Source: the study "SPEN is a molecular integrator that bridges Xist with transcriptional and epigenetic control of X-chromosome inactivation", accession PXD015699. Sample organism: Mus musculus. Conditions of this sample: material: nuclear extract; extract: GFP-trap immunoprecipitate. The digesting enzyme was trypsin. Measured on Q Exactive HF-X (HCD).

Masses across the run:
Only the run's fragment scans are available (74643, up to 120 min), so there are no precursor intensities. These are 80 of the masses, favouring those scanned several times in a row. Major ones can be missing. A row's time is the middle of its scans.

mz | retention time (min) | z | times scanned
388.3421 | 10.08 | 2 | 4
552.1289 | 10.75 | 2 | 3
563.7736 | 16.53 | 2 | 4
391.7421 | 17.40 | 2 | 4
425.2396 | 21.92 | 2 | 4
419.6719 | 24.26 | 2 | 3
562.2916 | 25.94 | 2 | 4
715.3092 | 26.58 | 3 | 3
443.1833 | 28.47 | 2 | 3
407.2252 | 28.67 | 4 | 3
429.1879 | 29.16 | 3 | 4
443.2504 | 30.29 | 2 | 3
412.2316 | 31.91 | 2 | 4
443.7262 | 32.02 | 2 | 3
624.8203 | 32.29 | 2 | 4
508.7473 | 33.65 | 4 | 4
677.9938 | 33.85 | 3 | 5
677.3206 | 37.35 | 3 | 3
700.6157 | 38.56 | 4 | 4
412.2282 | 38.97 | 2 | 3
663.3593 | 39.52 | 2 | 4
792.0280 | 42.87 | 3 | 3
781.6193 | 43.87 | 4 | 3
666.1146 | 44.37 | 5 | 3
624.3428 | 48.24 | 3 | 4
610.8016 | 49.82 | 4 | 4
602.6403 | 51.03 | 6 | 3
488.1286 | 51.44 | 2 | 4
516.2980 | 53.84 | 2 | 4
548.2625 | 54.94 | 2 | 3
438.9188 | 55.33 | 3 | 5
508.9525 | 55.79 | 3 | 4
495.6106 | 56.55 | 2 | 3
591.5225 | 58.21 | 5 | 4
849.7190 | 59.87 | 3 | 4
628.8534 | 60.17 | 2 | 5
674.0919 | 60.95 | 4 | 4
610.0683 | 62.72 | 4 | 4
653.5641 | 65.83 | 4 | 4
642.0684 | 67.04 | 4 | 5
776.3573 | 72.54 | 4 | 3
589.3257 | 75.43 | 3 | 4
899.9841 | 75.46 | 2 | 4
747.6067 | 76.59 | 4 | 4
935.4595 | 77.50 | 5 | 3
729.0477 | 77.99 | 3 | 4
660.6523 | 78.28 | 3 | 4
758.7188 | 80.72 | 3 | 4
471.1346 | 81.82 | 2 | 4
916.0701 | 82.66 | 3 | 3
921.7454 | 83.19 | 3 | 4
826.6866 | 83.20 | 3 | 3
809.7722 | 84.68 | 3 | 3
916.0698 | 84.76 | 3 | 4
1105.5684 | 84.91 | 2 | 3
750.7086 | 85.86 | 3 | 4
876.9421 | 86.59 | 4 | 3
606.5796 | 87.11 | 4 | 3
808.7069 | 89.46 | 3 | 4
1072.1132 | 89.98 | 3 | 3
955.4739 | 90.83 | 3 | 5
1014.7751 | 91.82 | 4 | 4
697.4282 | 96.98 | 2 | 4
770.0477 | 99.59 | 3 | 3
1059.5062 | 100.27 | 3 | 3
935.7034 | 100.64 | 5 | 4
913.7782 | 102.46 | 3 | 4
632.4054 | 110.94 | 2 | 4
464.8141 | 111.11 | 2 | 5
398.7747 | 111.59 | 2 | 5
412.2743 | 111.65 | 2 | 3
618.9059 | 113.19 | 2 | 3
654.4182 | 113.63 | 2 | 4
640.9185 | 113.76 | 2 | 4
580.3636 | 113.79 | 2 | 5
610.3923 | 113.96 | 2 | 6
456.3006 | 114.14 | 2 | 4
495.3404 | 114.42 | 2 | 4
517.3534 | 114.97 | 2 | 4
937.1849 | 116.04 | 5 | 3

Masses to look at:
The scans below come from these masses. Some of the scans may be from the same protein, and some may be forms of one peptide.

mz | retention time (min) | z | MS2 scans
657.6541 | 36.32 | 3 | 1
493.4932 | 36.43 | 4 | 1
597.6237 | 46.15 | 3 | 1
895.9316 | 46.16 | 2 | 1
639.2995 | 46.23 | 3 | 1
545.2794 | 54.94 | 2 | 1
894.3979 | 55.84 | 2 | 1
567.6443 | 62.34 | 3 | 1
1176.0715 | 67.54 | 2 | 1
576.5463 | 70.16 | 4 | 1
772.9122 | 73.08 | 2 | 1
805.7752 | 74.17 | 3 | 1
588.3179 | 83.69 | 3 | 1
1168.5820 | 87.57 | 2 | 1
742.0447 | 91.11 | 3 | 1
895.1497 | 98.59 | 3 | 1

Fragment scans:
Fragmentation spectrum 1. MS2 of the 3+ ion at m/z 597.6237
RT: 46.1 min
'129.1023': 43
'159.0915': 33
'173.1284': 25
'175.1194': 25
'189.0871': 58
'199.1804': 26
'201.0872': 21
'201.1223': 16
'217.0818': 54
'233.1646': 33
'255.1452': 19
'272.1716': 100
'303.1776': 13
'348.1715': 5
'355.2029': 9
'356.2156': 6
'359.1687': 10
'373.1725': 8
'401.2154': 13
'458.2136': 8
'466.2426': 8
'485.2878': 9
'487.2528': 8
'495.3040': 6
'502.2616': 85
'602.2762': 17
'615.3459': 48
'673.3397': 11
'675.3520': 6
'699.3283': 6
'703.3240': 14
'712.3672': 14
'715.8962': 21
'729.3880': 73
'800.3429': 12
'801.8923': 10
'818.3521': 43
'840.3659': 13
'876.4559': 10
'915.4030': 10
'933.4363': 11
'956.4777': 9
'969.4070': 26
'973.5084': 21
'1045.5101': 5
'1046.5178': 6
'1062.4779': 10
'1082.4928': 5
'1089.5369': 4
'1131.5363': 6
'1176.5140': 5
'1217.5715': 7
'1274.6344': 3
What each peak is: 175.12 -> y1 | 189.09 -> a2 | 217.08 -> b2 | 255.15 -> y2-NH3 | 272.17 -> y2 | 359.17 -> int. PFN | 373.17 -> int. KED | 401.22 -> y3 | 487.25 -> y8 2+ | 502.26 -> y4 | 615.35 -> y5 | 673.34 -> y11 2+ | 703.32 -> b6 | 712.37 -> y6-NH3 | 729.39 -> y6 | 800.34 -> b7-H2O | 818.35 -> b7 | 876.46 -> y7 | 915.40 -> b8 | 956.48 -> y8-NH3 | 973.51 -> y8 | 1062.48 -> b9 | 1176.51 -> b10 | 1217.57 -> y10
First choice: SETQKEDPFNLTEPR
Estimated probability: 99%
From: Zinc finger protein 281 (Znf281, Q99LI5)

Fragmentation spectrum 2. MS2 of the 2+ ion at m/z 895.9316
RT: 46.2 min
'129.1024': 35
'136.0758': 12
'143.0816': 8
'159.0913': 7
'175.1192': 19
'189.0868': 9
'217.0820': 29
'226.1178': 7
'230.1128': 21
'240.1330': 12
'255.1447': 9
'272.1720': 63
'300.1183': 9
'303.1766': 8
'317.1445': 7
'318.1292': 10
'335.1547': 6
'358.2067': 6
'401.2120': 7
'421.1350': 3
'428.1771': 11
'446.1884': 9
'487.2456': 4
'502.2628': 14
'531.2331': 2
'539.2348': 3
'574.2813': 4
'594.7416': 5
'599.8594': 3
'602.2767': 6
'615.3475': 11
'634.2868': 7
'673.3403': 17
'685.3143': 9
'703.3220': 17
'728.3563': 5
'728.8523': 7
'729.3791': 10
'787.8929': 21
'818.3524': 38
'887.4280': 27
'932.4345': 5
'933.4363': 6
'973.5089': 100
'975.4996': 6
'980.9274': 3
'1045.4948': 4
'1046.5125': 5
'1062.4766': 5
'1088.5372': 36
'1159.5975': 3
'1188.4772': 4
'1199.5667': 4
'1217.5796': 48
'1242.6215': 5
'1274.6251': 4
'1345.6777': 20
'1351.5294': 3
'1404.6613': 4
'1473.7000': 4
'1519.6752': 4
Same neutral mass as scan 1, in a different charge state and at about the same time. Shared peaks include scan 1's y1, y2, y3, y4, y5, y8, y10 and y11 2+.
What each peak is: 175.12 -> y1 | 189.09 -> a2 | 217.08 -> b2 | 230.11 -> int. TQ | 255.14 -> y2-NH3 | 272.17 -> y2 | 300.12 -> b3-H2O | 318.13 -> b3 | 358.21 -> int. TQK | 401.21 -> y3 | 428.18 -> b4-H2O | 446.19 -> b4 | 502.26 -> y4 | 574.28 -> b5 | 615.35 -> y5 | 673.34 -> y11 2+ | 685.31 -> b6-H2O | 703.32 -> b6 | 728.85 -> y12-NH3 2+ | 787.89 -> y13 2+ | 818.35 -> b7 | 973.51 -> y8 | 1062.48 -> b9 | 1088.54 -> y9 | 1199.57 -> y10-H2O | 1217.58 -> y10 | 1345.68 -> y11
First choice: SETQKEDPFNLTEPR
Estimated probability: 99%
From: Zinc finger protein 281 (Znf281, Q99LI5)

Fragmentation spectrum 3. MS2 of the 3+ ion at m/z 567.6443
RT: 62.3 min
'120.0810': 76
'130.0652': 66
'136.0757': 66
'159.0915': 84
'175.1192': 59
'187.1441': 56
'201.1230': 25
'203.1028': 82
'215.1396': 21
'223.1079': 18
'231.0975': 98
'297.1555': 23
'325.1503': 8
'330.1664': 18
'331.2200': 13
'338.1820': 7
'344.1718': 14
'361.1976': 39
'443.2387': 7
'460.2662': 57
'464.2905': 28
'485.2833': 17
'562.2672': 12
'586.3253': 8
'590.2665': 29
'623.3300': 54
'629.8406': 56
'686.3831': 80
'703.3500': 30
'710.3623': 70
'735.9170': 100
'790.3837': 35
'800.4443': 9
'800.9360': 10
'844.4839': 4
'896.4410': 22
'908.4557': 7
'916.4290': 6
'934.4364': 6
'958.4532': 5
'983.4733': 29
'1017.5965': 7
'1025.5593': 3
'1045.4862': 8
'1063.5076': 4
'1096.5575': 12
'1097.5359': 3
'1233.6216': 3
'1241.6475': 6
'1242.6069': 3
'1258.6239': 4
What each peak is: 175.12 -> y1 | 201.12 -> int. LS | 203.10 -> a2 | 231.10 -> b2 | 330.17 -> b3 | 331.22 -> y2 | 443.24 -> y3-NH3 | 460.27 -> y3 | 464.29 -> y7 2+ | 586.33 -> y9 2+ | 629.84 -> y10 2+ | 686.38 -> y11 2+ | 735.92 -> y12 2+ | 800.44 -> y13 2+
First choice: TEVLSEDLLQIERR
Estimated probability: 99%
From: Rho GTPase-activating protein 17 (Arhgap17, Q3UIA2)
Likely also present: EGGVQHISWSYVWR, charge 3, m/z 568.61; its peaks: 361.20 -> y2 | 623.33 -> y4 | 710.36 -> y5 | 896.44 -> y6 | 983.47 -> y7 | 1096.56 -> y8 | 1233.62 -> y9

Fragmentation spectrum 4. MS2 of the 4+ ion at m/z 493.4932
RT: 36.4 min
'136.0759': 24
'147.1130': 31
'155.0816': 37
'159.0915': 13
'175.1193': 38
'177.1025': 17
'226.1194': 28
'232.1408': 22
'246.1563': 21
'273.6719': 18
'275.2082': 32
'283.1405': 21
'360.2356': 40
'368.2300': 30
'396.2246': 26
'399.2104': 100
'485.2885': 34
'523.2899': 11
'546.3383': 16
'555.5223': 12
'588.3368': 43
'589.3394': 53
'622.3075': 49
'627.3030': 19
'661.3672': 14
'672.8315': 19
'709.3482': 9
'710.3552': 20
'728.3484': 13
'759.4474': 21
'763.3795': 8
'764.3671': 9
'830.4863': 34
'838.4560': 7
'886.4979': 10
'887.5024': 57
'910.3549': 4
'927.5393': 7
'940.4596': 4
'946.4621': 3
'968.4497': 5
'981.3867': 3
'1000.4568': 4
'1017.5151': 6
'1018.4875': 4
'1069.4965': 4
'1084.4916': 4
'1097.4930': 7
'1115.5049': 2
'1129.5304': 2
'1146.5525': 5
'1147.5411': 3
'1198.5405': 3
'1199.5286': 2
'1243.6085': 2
What each peak is: 147.11 -> y1 | 159.09 -> immonium W | 283.14 -> y6 3+ | 399.21 -> b3 | 622.31 -> y10 2+ | 627.30 -> b5 | 672.83 -> y11 2+ | 728.35 -> b6 | 1017.52 -> y8 | 1129.53 -> y9-NH3 | 1146.55 -> y9 | 1243.61 -> y10
First choice: RNQPMTPEAVRDNWEK
Estimated probability: 99%
From: Peroxisomal multifunctional enzyme type 2 (Hsd17b4, P51660)

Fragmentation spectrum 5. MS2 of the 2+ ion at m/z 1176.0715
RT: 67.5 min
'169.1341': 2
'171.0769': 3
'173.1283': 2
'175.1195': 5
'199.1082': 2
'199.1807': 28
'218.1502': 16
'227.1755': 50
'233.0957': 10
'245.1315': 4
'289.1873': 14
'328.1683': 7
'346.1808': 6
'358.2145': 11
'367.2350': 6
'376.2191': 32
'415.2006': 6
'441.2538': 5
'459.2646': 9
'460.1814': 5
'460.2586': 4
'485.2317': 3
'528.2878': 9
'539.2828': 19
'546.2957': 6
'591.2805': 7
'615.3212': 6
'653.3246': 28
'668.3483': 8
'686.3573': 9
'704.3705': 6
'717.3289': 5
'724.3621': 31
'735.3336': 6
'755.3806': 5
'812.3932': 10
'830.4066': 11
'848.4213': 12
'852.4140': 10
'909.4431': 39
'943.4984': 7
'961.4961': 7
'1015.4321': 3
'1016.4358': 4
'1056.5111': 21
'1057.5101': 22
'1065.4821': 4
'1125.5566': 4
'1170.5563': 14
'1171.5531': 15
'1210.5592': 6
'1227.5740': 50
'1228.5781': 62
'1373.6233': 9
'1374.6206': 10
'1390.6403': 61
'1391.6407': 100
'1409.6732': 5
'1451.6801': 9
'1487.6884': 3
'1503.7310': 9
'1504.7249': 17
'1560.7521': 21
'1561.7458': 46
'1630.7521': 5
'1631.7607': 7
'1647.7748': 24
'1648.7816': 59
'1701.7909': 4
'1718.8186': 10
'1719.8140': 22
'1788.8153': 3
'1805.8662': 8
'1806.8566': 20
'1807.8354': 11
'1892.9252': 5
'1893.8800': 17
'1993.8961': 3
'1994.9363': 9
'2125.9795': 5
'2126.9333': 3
What each peak is: 199.18 -> a2 | 218.15 -> y2 | 227.18 -> b2 | 233.10 -> int. MT | 245.13 -> int. LM | 289.19 -> y3 | 328.17 -> int. LMT-H2O | 346.18 -> int. LMT | 358.21 -> b3 | 376.22 -> y4 | 441.25 -> b4-H2O | 459.26 -> b4 | 528.29 -> b5-H2O | 539.28 -> y5 | 546.30 -> b5 | 615.32 -> b6-H2O | 653.32 -> y6 | 686.36 -> b7-H2O | 704.37 -> b7 | 724.36 -> y7 | 830.41 -> b9-H2O | 848.42 -> b9 | 852.41 -> y8 | 909.44 -> y9 | 943.50 -> b10-H2O | 961.50 -> b10 | 1056.51 -> y10 | 1057.51 -> y10 13C | 1170.56 -> y11 | 1171.55 -> y11 13C | 1210.56 -> y12-NH3 | 1227.57 -> y12 | 1228.58 -> y12 13C | 1373.62 -> y13-NH3 | 1374.62 -> y13-NH3 13C | 1390.64 -> y13 | 1391.64 -> y13 13C | 1503.73 -> y14 | 1560.75 -> y15 | 1630.75 -> y16-NH3 | 1631.76 -> y16-NH3 13C | 1647.77 -> y16 | 1701.79 -> y17-NH3 | 1718.82 -> y17 | 1788.82 -> y18-NH3
First choice: ILMTSSASGIYGNFGQANYSAAK
Estimated probability: 99%
From: Peroxisomal multifunctional enzyme type 2 (Hsd17b4, P51660)

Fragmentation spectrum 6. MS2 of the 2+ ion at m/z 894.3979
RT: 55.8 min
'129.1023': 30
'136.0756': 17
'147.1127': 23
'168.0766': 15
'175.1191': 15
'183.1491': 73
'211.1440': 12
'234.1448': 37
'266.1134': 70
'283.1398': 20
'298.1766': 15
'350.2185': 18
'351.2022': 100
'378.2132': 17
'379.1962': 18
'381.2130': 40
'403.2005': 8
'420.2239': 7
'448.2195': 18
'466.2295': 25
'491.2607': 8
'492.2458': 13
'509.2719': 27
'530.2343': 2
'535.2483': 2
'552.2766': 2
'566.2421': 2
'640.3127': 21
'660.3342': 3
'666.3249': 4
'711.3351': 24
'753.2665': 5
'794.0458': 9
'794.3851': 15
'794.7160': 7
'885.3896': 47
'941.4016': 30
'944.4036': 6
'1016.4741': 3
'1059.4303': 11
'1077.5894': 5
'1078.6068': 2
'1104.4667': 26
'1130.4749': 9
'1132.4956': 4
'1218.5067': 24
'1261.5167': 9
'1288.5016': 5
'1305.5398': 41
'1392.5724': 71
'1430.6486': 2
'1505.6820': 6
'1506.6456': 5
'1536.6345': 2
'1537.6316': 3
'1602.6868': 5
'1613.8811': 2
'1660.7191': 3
What each peak is: 129.10 -> y1-H2O | 136.08 -> immonium Y | 147.11 -> y1 | 168.08 -> b2-H2O | 183.15 -> int. PI-CO | 211.14 -> int. PI | 234.14 -> y2 | 266.11 -> b3-NH3 | 283.14 -> b3 | 298.18 -> int. PIS | 378.21 -> b4-H2O | 379.20 -> b4-NH3 | 381.21 -> y3 | 466.23 -> b5-NH3 | 491.26 -> y4-H2O | 492.25 -> y4-NH3 | 509.27 -> y4 | 552.28 -> b6-H2O | 640.31 -> y5 | 666.32 -> b7-H2O | 885.39 -> precursor-H2O 2+ | 941.40 -> y8 | 944.40 -> b9-H2O | 1059.43 -> b10-H2O | 1104.47 -> y9 | 1130.47 -> b11-H2O | 1218.51 -> y10 | 1261.52 -> b12-H2O | 1305.54 -> y11 | 1392.57 -> y12 | 1536.63 -> b14-H2O | 1537.63 -> b14-NH3
First choice: QGPISSNYDDAMQFSK
Estimated probability: 99%
From: Zinc finger protein 281 (Znf281, Q99LI5)

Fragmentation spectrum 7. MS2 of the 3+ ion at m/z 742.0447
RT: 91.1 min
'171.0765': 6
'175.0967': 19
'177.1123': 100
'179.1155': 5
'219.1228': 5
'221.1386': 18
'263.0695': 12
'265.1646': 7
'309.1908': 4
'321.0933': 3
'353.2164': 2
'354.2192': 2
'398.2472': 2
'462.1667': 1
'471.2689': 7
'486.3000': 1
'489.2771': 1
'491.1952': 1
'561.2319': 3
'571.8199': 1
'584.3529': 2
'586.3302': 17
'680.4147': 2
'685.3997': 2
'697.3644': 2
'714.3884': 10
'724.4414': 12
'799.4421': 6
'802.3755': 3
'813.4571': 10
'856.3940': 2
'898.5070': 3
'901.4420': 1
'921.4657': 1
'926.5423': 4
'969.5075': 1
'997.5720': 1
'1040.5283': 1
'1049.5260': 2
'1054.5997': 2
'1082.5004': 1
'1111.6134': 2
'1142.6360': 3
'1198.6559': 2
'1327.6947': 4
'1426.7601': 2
What each peak is: 471.27 -> y4 | 571.82 -> y10 2+ | 584.35 -> y5 | 685.40 -> y6 | 799.44 -> y7 | 856.39 -> b7 | 898.51 -> y8 | 1082.50 -> b9 | 1142.64 -> y10
First choice: YGVQNFFPEPFVNTLPQAR
Estimated probability: 90%
From: Eomesodermin homolog (Eomes, O54839)

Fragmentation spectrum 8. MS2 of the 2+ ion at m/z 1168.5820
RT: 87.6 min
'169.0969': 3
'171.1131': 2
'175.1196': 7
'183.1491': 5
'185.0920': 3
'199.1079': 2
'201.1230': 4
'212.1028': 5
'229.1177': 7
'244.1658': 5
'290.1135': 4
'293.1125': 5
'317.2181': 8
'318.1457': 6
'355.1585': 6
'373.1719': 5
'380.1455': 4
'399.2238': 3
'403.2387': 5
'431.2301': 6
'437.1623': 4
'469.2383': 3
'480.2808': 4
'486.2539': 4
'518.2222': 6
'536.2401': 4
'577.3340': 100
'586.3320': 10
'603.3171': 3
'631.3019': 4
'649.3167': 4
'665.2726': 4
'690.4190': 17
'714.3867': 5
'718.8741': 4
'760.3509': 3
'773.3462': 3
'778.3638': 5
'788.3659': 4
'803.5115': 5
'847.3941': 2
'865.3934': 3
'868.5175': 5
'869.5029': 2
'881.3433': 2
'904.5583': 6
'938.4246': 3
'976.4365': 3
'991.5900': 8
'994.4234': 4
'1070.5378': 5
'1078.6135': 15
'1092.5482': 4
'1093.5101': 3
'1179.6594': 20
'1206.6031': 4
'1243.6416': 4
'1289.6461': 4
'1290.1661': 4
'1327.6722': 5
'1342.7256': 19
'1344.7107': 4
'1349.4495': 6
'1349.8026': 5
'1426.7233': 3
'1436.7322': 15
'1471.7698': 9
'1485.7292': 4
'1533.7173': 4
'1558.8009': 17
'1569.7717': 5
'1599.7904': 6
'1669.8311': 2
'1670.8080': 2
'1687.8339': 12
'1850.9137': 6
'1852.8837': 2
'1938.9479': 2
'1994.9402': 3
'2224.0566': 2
What each peak is: 171.11 -> int. IG | 201.12 -> a2 | 229.12 -> b2 | 293.11 -> int. YE | 317.22 -> y3 | 318.15 -> int. PYG | 373.17 -> int. DIGS | 380.15 -> int. SYE | 399.22 -> b4 | 431.23 -> int. LPYG | 480.28 -> y4 | 486.25 -> b5 | 577.33 -> y5 | 631.30 -> b6-H2O | 649.32 -> b6 | 690.42 -> y6 | 760.35 -> b7-H2O | 778.36 -> b7 | 803.51 -> y7 | 847.39 -> b8-H2O | 865.39 -> b8 | 904.56 -> y8 | 976.44 -> b9-H2O | 991.59 -> y9 | 994.42 -> b9 | 1078.61 -> y10 | 1179.66 -> y11 | 1342.73 -> y12 | 1471.77 -> y13 | 1558.80 -> y14 | 1669.83 -> y15-H2O | 1670.81 -> y15-NH3 | 1687.83 -> y15 | 1850.91 -> y16 | 1994.94 -> y18
First choice: LDIGSYESEYTSSTLLPYGIK
Estimated probability: 99%
From: Eomesodermin homolog (Eomes, O54839)

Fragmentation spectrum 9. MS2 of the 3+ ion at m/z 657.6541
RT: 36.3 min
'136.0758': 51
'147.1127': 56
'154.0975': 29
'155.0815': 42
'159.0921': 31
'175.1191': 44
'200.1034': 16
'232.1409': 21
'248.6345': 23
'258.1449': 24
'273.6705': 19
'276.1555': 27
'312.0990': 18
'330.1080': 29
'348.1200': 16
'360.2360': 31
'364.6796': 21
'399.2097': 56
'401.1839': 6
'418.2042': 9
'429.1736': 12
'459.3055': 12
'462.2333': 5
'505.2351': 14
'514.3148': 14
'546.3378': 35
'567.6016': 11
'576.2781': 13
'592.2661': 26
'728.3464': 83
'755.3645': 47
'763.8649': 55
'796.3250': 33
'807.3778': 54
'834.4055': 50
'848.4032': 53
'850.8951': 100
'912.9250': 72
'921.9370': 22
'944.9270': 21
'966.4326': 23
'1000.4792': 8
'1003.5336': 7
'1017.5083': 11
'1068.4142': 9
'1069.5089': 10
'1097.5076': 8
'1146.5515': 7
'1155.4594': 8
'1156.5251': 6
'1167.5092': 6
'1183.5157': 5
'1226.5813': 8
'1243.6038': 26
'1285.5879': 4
Same neutral mass as scan 4, at another charge and at about the same time. Recurring here: scan 4's b3, b6, y1, y8, y9 and y10.
What each peak is: 147.11 -> y1 | 159.09 -> immonium W | 248.63 -> b4 2+ | 258.14 -> y2-H2O | 276.16 -> y2 | 364.68 -> b6 2+ | 399.21 -> b3 | 462.23 -> y3 | 567.60 -> y14 3+ | 576.28 -> y4 | 728.35 -> b6 | 755.36 -> b13 2+ | 848.40 -> b14 2+ | 912.93 -> b15 2+ | 1000.48 -> y8-NH3 | 1017.51 -> y8 | 1146.55 -> y9 | 1226.58 -> y10-NH3 | 1243.60 -> y10
First choice: RNQPMTPEAVRDNWEK
Estimated probability: 99%
From: Peroxisomal multifunctional enzyme type 2 (Hsd17b4, P51660)

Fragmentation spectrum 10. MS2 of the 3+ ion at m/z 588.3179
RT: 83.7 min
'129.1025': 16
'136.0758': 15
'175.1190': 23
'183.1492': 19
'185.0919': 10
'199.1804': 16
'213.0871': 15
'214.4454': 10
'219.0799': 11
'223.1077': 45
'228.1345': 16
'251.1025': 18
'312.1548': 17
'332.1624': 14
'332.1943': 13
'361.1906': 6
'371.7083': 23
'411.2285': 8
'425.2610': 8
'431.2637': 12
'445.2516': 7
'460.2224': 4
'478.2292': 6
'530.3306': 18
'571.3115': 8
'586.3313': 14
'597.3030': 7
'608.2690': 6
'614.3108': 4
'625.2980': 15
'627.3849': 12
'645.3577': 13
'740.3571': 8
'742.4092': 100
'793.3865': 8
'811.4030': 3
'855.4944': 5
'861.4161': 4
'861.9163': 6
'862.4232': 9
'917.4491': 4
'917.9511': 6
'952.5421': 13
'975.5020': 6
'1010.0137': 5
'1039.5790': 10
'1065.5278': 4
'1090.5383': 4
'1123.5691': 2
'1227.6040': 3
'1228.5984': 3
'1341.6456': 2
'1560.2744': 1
What each peak is: 129.10 -> y1-H2O | 136.08 -> immonium Y | 185.09 -> int. SP | 213.09 -> int. PD | 223.11 -> a2 | 228.13 -> int. LN | 251.10 -> b2 | 312.15 -> int. PDV | 332.19 -> y3 | 371.71 -> y7 2+ | 431.26 -> y4 | 460.22 -> b4-H2O | 478.23 -> b4 | 530.33 -> y5 | 597.30 -> a5 | 608.27 -> b5-NH3 | 625.30 -> b5 | 645.36 -> y6 | 742.41 -> y7 | 793.39 -> b7-H2O | 811.40 -> b7 | 855.49 -> y8 | 952.54 -> y9 | 1039.58 -> y10
First choice: SYLNFVSPLPDVVGQK
Estimated probability: 99%
From: Zinc finger protein 281 (Znf281, Q99LI5)
Likely also present: M(+15.99)ALIQMGSVEEAVQALIELHNHDLGENHHLR, charge 6, m/z 587.63; its peaks: 175.12 -> y1 | 219.08 -> b2 | 332.16 -> b3 | 425.26 -> y3 | 445.25 -> b4 | 862.42 -> y7 | 1090.54 -> y9 | 1227.60 -> y10 | 1341.65 -> y11

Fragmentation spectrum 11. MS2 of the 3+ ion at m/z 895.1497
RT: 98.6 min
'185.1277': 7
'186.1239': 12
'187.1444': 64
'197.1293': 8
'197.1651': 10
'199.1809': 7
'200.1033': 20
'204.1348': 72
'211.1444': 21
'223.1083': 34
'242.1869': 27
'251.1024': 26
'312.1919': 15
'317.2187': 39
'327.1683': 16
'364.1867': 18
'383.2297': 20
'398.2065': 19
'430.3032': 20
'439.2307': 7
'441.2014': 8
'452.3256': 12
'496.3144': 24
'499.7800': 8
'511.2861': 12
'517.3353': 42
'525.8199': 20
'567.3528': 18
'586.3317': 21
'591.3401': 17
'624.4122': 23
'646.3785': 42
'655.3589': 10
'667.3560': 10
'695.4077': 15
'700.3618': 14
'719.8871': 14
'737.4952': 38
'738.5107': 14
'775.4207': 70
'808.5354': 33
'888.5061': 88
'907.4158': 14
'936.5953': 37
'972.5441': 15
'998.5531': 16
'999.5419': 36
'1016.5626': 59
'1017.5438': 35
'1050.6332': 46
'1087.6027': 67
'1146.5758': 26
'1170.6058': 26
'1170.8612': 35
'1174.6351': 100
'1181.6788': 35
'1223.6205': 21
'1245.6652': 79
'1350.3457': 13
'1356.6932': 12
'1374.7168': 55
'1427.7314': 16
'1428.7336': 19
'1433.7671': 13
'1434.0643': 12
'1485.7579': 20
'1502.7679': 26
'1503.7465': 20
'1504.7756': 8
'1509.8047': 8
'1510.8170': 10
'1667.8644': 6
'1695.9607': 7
What each peak is: 185.13 -> int. AL | 186.12 -> y2-H2O | 200.10 -> int. AQ | 204.13 -> y2 | 211.14 -> int. LP | 242.19 -> b2 | 312.19 -> int. PLT | 317.22 -> y3 | 383.23 -> int. PLTA | 430.30 -> y4 | 452.33 -> b4 | 496.31 -> int. PLTAL | 499.78 -> y9-H2O 2+ | 517.34 -> y5 | 525.82 -> b10 2+ | 567.35 -> int. PLTALA | 591.34 -> b11 2+ | 624.41 -> b6 | 646.38 -> y6 | 719.89 -> b13 2+ | 737.50 -> b7 | 775.42 -> y7 | 808.54 -> b8 | 888.51 -> y8 | 936.60 -> b9 | 998.55 -> y9-H2O | 999.54 -> y9-NH3 | 1016.56 -> y9 | 1050.63 -> b10 | 1087.60 -> y10 | 1174.64 -> y11 | 1181.68 -> b11 | 1245.67 -> y12 | 1356.69 -> y13-H2O | 1374.72 -> y13 | 1485.76 -> y14-NH3 | 1502.77 -> y14 | 1509.80 -> b14 | 1510.82 -> b14 13C | 1667.86 -> b16
First choice: KLPLTALAQNMQEASAQLEESLLGK
Estimated probability: 99%
From: Rho GTPase-activating protein 17 (Arhgap17, Q3UIA2)

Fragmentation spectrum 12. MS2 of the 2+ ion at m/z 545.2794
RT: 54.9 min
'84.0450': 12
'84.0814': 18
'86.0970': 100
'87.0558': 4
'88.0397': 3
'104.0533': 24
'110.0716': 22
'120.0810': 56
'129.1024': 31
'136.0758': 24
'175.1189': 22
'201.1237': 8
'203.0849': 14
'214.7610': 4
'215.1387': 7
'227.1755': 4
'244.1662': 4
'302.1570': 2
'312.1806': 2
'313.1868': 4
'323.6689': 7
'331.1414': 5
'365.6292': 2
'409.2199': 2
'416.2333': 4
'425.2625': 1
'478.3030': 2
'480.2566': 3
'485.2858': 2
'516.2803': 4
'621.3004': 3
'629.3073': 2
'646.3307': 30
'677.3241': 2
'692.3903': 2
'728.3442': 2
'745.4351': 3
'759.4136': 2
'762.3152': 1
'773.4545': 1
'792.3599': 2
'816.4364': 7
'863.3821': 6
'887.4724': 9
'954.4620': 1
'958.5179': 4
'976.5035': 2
What each peak is: 86.10 -> immonium L/I | 104.05 -> immonium M | 175.12 -> y1 | 203.08 -> b2 | 313.19 -> int. AAGL | 323.67 -> y5 2+ | 331.14 -> b4 | 629.31 -> y5-NH3 | 646.33 -> y5 | 759.41 -> y6 | 816.44 -> y7 | 887.47 -> y8 | 958.52 -> y9
First choice: MAAGLPWTSR
Estimated probability: 99%
From: Eomesodermin homolog (Eomes, O54839)

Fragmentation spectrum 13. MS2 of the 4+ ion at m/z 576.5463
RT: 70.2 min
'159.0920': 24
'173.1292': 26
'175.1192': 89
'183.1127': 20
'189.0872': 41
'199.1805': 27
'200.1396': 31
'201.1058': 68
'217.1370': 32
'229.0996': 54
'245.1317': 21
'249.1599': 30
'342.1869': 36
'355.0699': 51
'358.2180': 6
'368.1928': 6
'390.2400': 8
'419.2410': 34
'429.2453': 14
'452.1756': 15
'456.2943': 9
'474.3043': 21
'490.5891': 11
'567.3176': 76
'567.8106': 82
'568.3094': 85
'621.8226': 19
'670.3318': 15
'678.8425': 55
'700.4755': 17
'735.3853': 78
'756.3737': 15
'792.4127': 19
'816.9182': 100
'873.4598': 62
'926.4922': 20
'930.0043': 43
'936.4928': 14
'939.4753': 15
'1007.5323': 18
What each peak is: 175.12 -> y1 | 189.09 -> a2 | 342.19 -> int. PML | 358.22 -> int. MLL | 390.24 -> int. LLY | 490.59 -> y12 3+ | 621.82 -> y10 2+ | 670.33 -> y11-NH3 2+ | 678.84 -> y11 2+ | 735.39 -> y12 2+ | 816.92 -> y13 2+ | 873.46 -> y14 2+ | 930.00 -> y15 2+
First choice: DTPMLLYLNTHTALEQMRR
Estimated probability: 90%
From: Polyribonucleotide 5'-hydroxyl-kinase Clp1 (Clp1, Q99LI9)

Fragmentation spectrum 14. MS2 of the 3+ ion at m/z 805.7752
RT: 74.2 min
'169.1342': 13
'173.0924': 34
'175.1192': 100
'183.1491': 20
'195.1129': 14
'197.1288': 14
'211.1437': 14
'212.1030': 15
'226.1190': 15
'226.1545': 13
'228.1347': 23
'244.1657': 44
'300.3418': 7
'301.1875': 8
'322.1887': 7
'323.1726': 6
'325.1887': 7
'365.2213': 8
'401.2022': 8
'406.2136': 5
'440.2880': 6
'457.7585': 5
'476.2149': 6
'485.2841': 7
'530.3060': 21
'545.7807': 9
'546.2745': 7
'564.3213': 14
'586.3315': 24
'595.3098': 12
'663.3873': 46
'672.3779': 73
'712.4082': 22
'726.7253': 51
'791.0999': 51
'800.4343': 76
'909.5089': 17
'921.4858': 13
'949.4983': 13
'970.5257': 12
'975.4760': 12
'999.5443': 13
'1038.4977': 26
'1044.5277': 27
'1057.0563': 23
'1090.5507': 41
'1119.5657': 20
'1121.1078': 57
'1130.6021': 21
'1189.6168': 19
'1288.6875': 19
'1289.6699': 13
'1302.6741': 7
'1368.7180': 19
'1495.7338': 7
What each peak is: 173.09 -> b2 | 175.12 -> y1 | 365.22 -> y6 2+ | 401.20 -> b4 | 457.76 -> y8 2+ | 545.78 -> b10 2+ | 564.32 -> y10 2+ | 595.31 -> b11 2+ | 663.39 -> y12 2+ | 712.41 -> y6-NH3 | 999.54 -> y18-NH3 2+ | 1057.06 -> y19-NH3 2+ | 1090.55 -> b10 | 1121.11 -> b21 2+ | 1189.62 -> b11 | 1288.69 -> b12
First choice: TALDTFGRIDVVVNNAGILRDR
Estimated probability: 90%
From: Peroxisomal multifunctional enzyme type 2 (Hsd17b4, P51660)

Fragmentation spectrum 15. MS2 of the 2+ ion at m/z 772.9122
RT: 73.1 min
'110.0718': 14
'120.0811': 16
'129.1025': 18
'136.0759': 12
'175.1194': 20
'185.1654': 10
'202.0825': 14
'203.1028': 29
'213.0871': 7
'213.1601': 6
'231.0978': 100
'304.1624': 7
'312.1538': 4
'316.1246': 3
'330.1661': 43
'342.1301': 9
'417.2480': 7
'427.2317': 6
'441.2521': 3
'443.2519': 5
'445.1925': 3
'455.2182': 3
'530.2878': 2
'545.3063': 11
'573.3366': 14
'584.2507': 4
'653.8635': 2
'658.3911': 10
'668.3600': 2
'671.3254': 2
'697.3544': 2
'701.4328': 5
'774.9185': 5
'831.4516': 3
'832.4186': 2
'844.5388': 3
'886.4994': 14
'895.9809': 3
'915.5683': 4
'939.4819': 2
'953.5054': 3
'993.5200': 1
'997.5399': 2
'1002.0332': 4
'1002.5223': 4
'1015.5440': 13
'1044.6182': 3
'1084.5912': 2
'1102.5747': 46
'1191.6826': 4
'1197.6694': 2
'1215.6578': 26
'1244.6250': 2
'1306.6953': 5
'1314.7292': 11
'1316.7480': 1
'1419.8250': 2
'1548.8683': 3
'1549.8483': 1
Relative to scan 3, the neutral mass is about 156.10 Da lighter. Shared peaks include that scan's b2, b3 and y1. Shifted by that mass: that scan's y3 to 304.16 (y2 here).
What each peak is: 175.12 -> y1 | 185.17 -> int. VL-CO | 203.10 -> a2 | 213.09 -> b2-H2O | 213.16 -> int. VL | 231.10 -> b2 | 304.16 -> y2 | 312.15 -> b3-H2O | 330.17 -> b3 | 417.25 -> y3 | 443.25 -> b4 | 445.19 -> int. LSED | 530.29 -> b5 | 545.31 -> y4 | 658.39 -> y5 | 886.50 -> y7 | 997.54 -> y8-H2O | 1015.54 -> y8 | 1102.57 -> y9 | 1215.66 -> y10 | 1314.73 -> y11
First choice: TEVLSEDLLQIER
Estimated probability: 99%
From: Rho GTPase-activating protein 17 (Arhgap17, Q3UIA2)
Likely also present: NSNPDEIEIDFETLKPSTLR, charge 3, m/z 773.39; its peaks: 202.08 -> b2 | 316.12 -> b3 | 573.34 -> y5 | 701.43 -> y6 | 915.57 -> y8 | 1191.68 -> y10 | 1306.70 -> y11

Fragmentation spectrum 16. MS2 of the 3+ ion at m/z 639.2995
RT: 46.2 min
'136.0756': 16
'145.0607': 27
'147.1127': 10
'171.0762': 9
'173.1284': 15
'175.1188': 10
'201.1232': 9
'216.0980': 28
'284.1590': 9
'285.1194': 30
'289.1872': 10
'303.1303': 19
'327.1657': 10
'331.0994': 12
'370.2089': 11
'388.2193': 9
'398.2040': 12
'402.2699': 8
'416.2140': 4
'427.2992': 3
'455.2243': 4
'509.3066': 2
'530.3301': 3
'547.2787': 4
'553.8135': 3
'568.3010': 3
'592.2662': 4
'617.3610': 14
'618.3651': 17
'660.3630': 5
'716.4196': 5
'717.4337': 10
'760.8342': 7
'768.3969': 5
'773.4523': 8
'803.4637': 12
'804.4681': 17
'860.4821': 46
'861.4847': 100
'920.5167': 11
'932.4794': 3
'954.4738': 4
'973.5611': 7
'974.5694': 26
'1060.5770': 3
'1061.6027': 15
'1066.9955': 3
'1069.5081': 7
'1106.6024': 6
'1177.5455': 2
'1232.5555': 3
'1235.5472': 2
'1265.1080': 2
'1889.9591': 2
Relative to scan 6, this peptide measures about 128.10 Da heavier. Recurring here: that scan's y1. Moved by the same mass: that scan's y3 to 509.31 (y4 here), y5 to 768.40 (y6 here), y8 to 1069.51 (y9 here), y9 to 1232.56 (y10 here).
What each peak is: 136.08 -> immonium Y | 147.11 -> y1 | 509.31 -> y4 | 760.83 -> y13 2+ | 768.40 -> y6 | 954.47 -> y8 | 1069.51 -> y9 | 1232.56 -> y10
First choice: QGPISSNYDDAMQFSKK
Estimated probability: 90%
From: Zinc finger protein 281 (Znf281, Q99LI5)
Likely also present: SGASLGSVSQLAAK, charge 2, m/z 638.35; its peaks: 145.06 -> b2 | 216.10 -> b3 | 289.19 -> y3 | 303.13 -> b4 | 402.27 -> y4 | 416.21 -> b5 | 530.33 -> y5 | 617.36 -> y6 | 803.46 -> y8 | 860.48 -> y9 | 973.56 -> y10

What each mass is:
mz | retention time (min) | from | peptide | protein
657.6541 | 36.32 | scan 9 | RNQPMTPEAVRDNWEK | Hsd17b4
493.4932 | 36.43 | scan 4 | RNQPMTPEAVRDNWEK | Hsd17b4
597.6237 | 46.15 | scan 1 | SETQKEDPFNLTEPR | Znf281
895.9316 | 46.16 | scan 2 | SETQKEDPFNLTEPR | Znf281
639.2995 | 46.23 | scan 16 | QGPISSNYDDAMQFSKK | Znf281
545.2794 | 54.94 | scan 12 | MAAGLPWTSR | Eomes
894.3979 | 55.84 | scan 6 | QGPISSNYDDAMQFSK | Znf281
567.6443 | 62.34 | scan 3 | TEVLSEDLLQIERR | Arhgap17
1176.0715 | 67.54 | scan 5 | ILMTSSASGIYGNFGQANYSAAK | Hsd17b4
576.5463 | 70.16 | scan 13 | DTPMLLYLNTHTALEQMRR | Clp1
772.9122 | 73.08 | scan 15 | TEVLSEDLLQIER | Arhgap17
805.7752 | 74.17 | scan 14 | TALDTFGRIDVVVNNAGILRDR | Hsd17b4
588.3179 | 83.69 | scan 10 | SYLNFVSPLPDVVGQK | Znf281
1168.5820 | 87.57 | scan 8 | LDIGSYESEYTSSTLLPYGIK | Eomes
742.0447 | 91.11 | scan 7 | YGVQNFFPEPFVNTLPQAR | Eomes
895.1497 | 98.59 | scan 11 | KLPLTALAQNMQEASAQLEESLLGK | Arhgap17

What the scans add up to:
- Scans 1, 2, 6, 10 and 16: 4 peptides of Zinc finger protein 281 (Znf281, Q99LI5). These scans cover residues 475-490, 521-537 and 615-629 of its 893 residues.
- Scans 3, 11 and 15: 3 peptides of Rho GTPase-activating protein 17 (Arhgap17, Q3UIA2). These scans cover residues 22-35 and 68-92 of its 846 residues.
- Scans 4, 5, 9 and 14: 3 peptides of Peroxisomal multifunctional enzyme type 2 (Hsd17b4, P51660). These scans cover residues 85-106, 146-168 and 260-275 of its 735 residues.
- Scans 7, 8 and 12: 3 peptides of Eomesodermin homolog (Eomes, O54839). These scans cover residues 491-509, 552-572 and 606-615 of its 707 residues.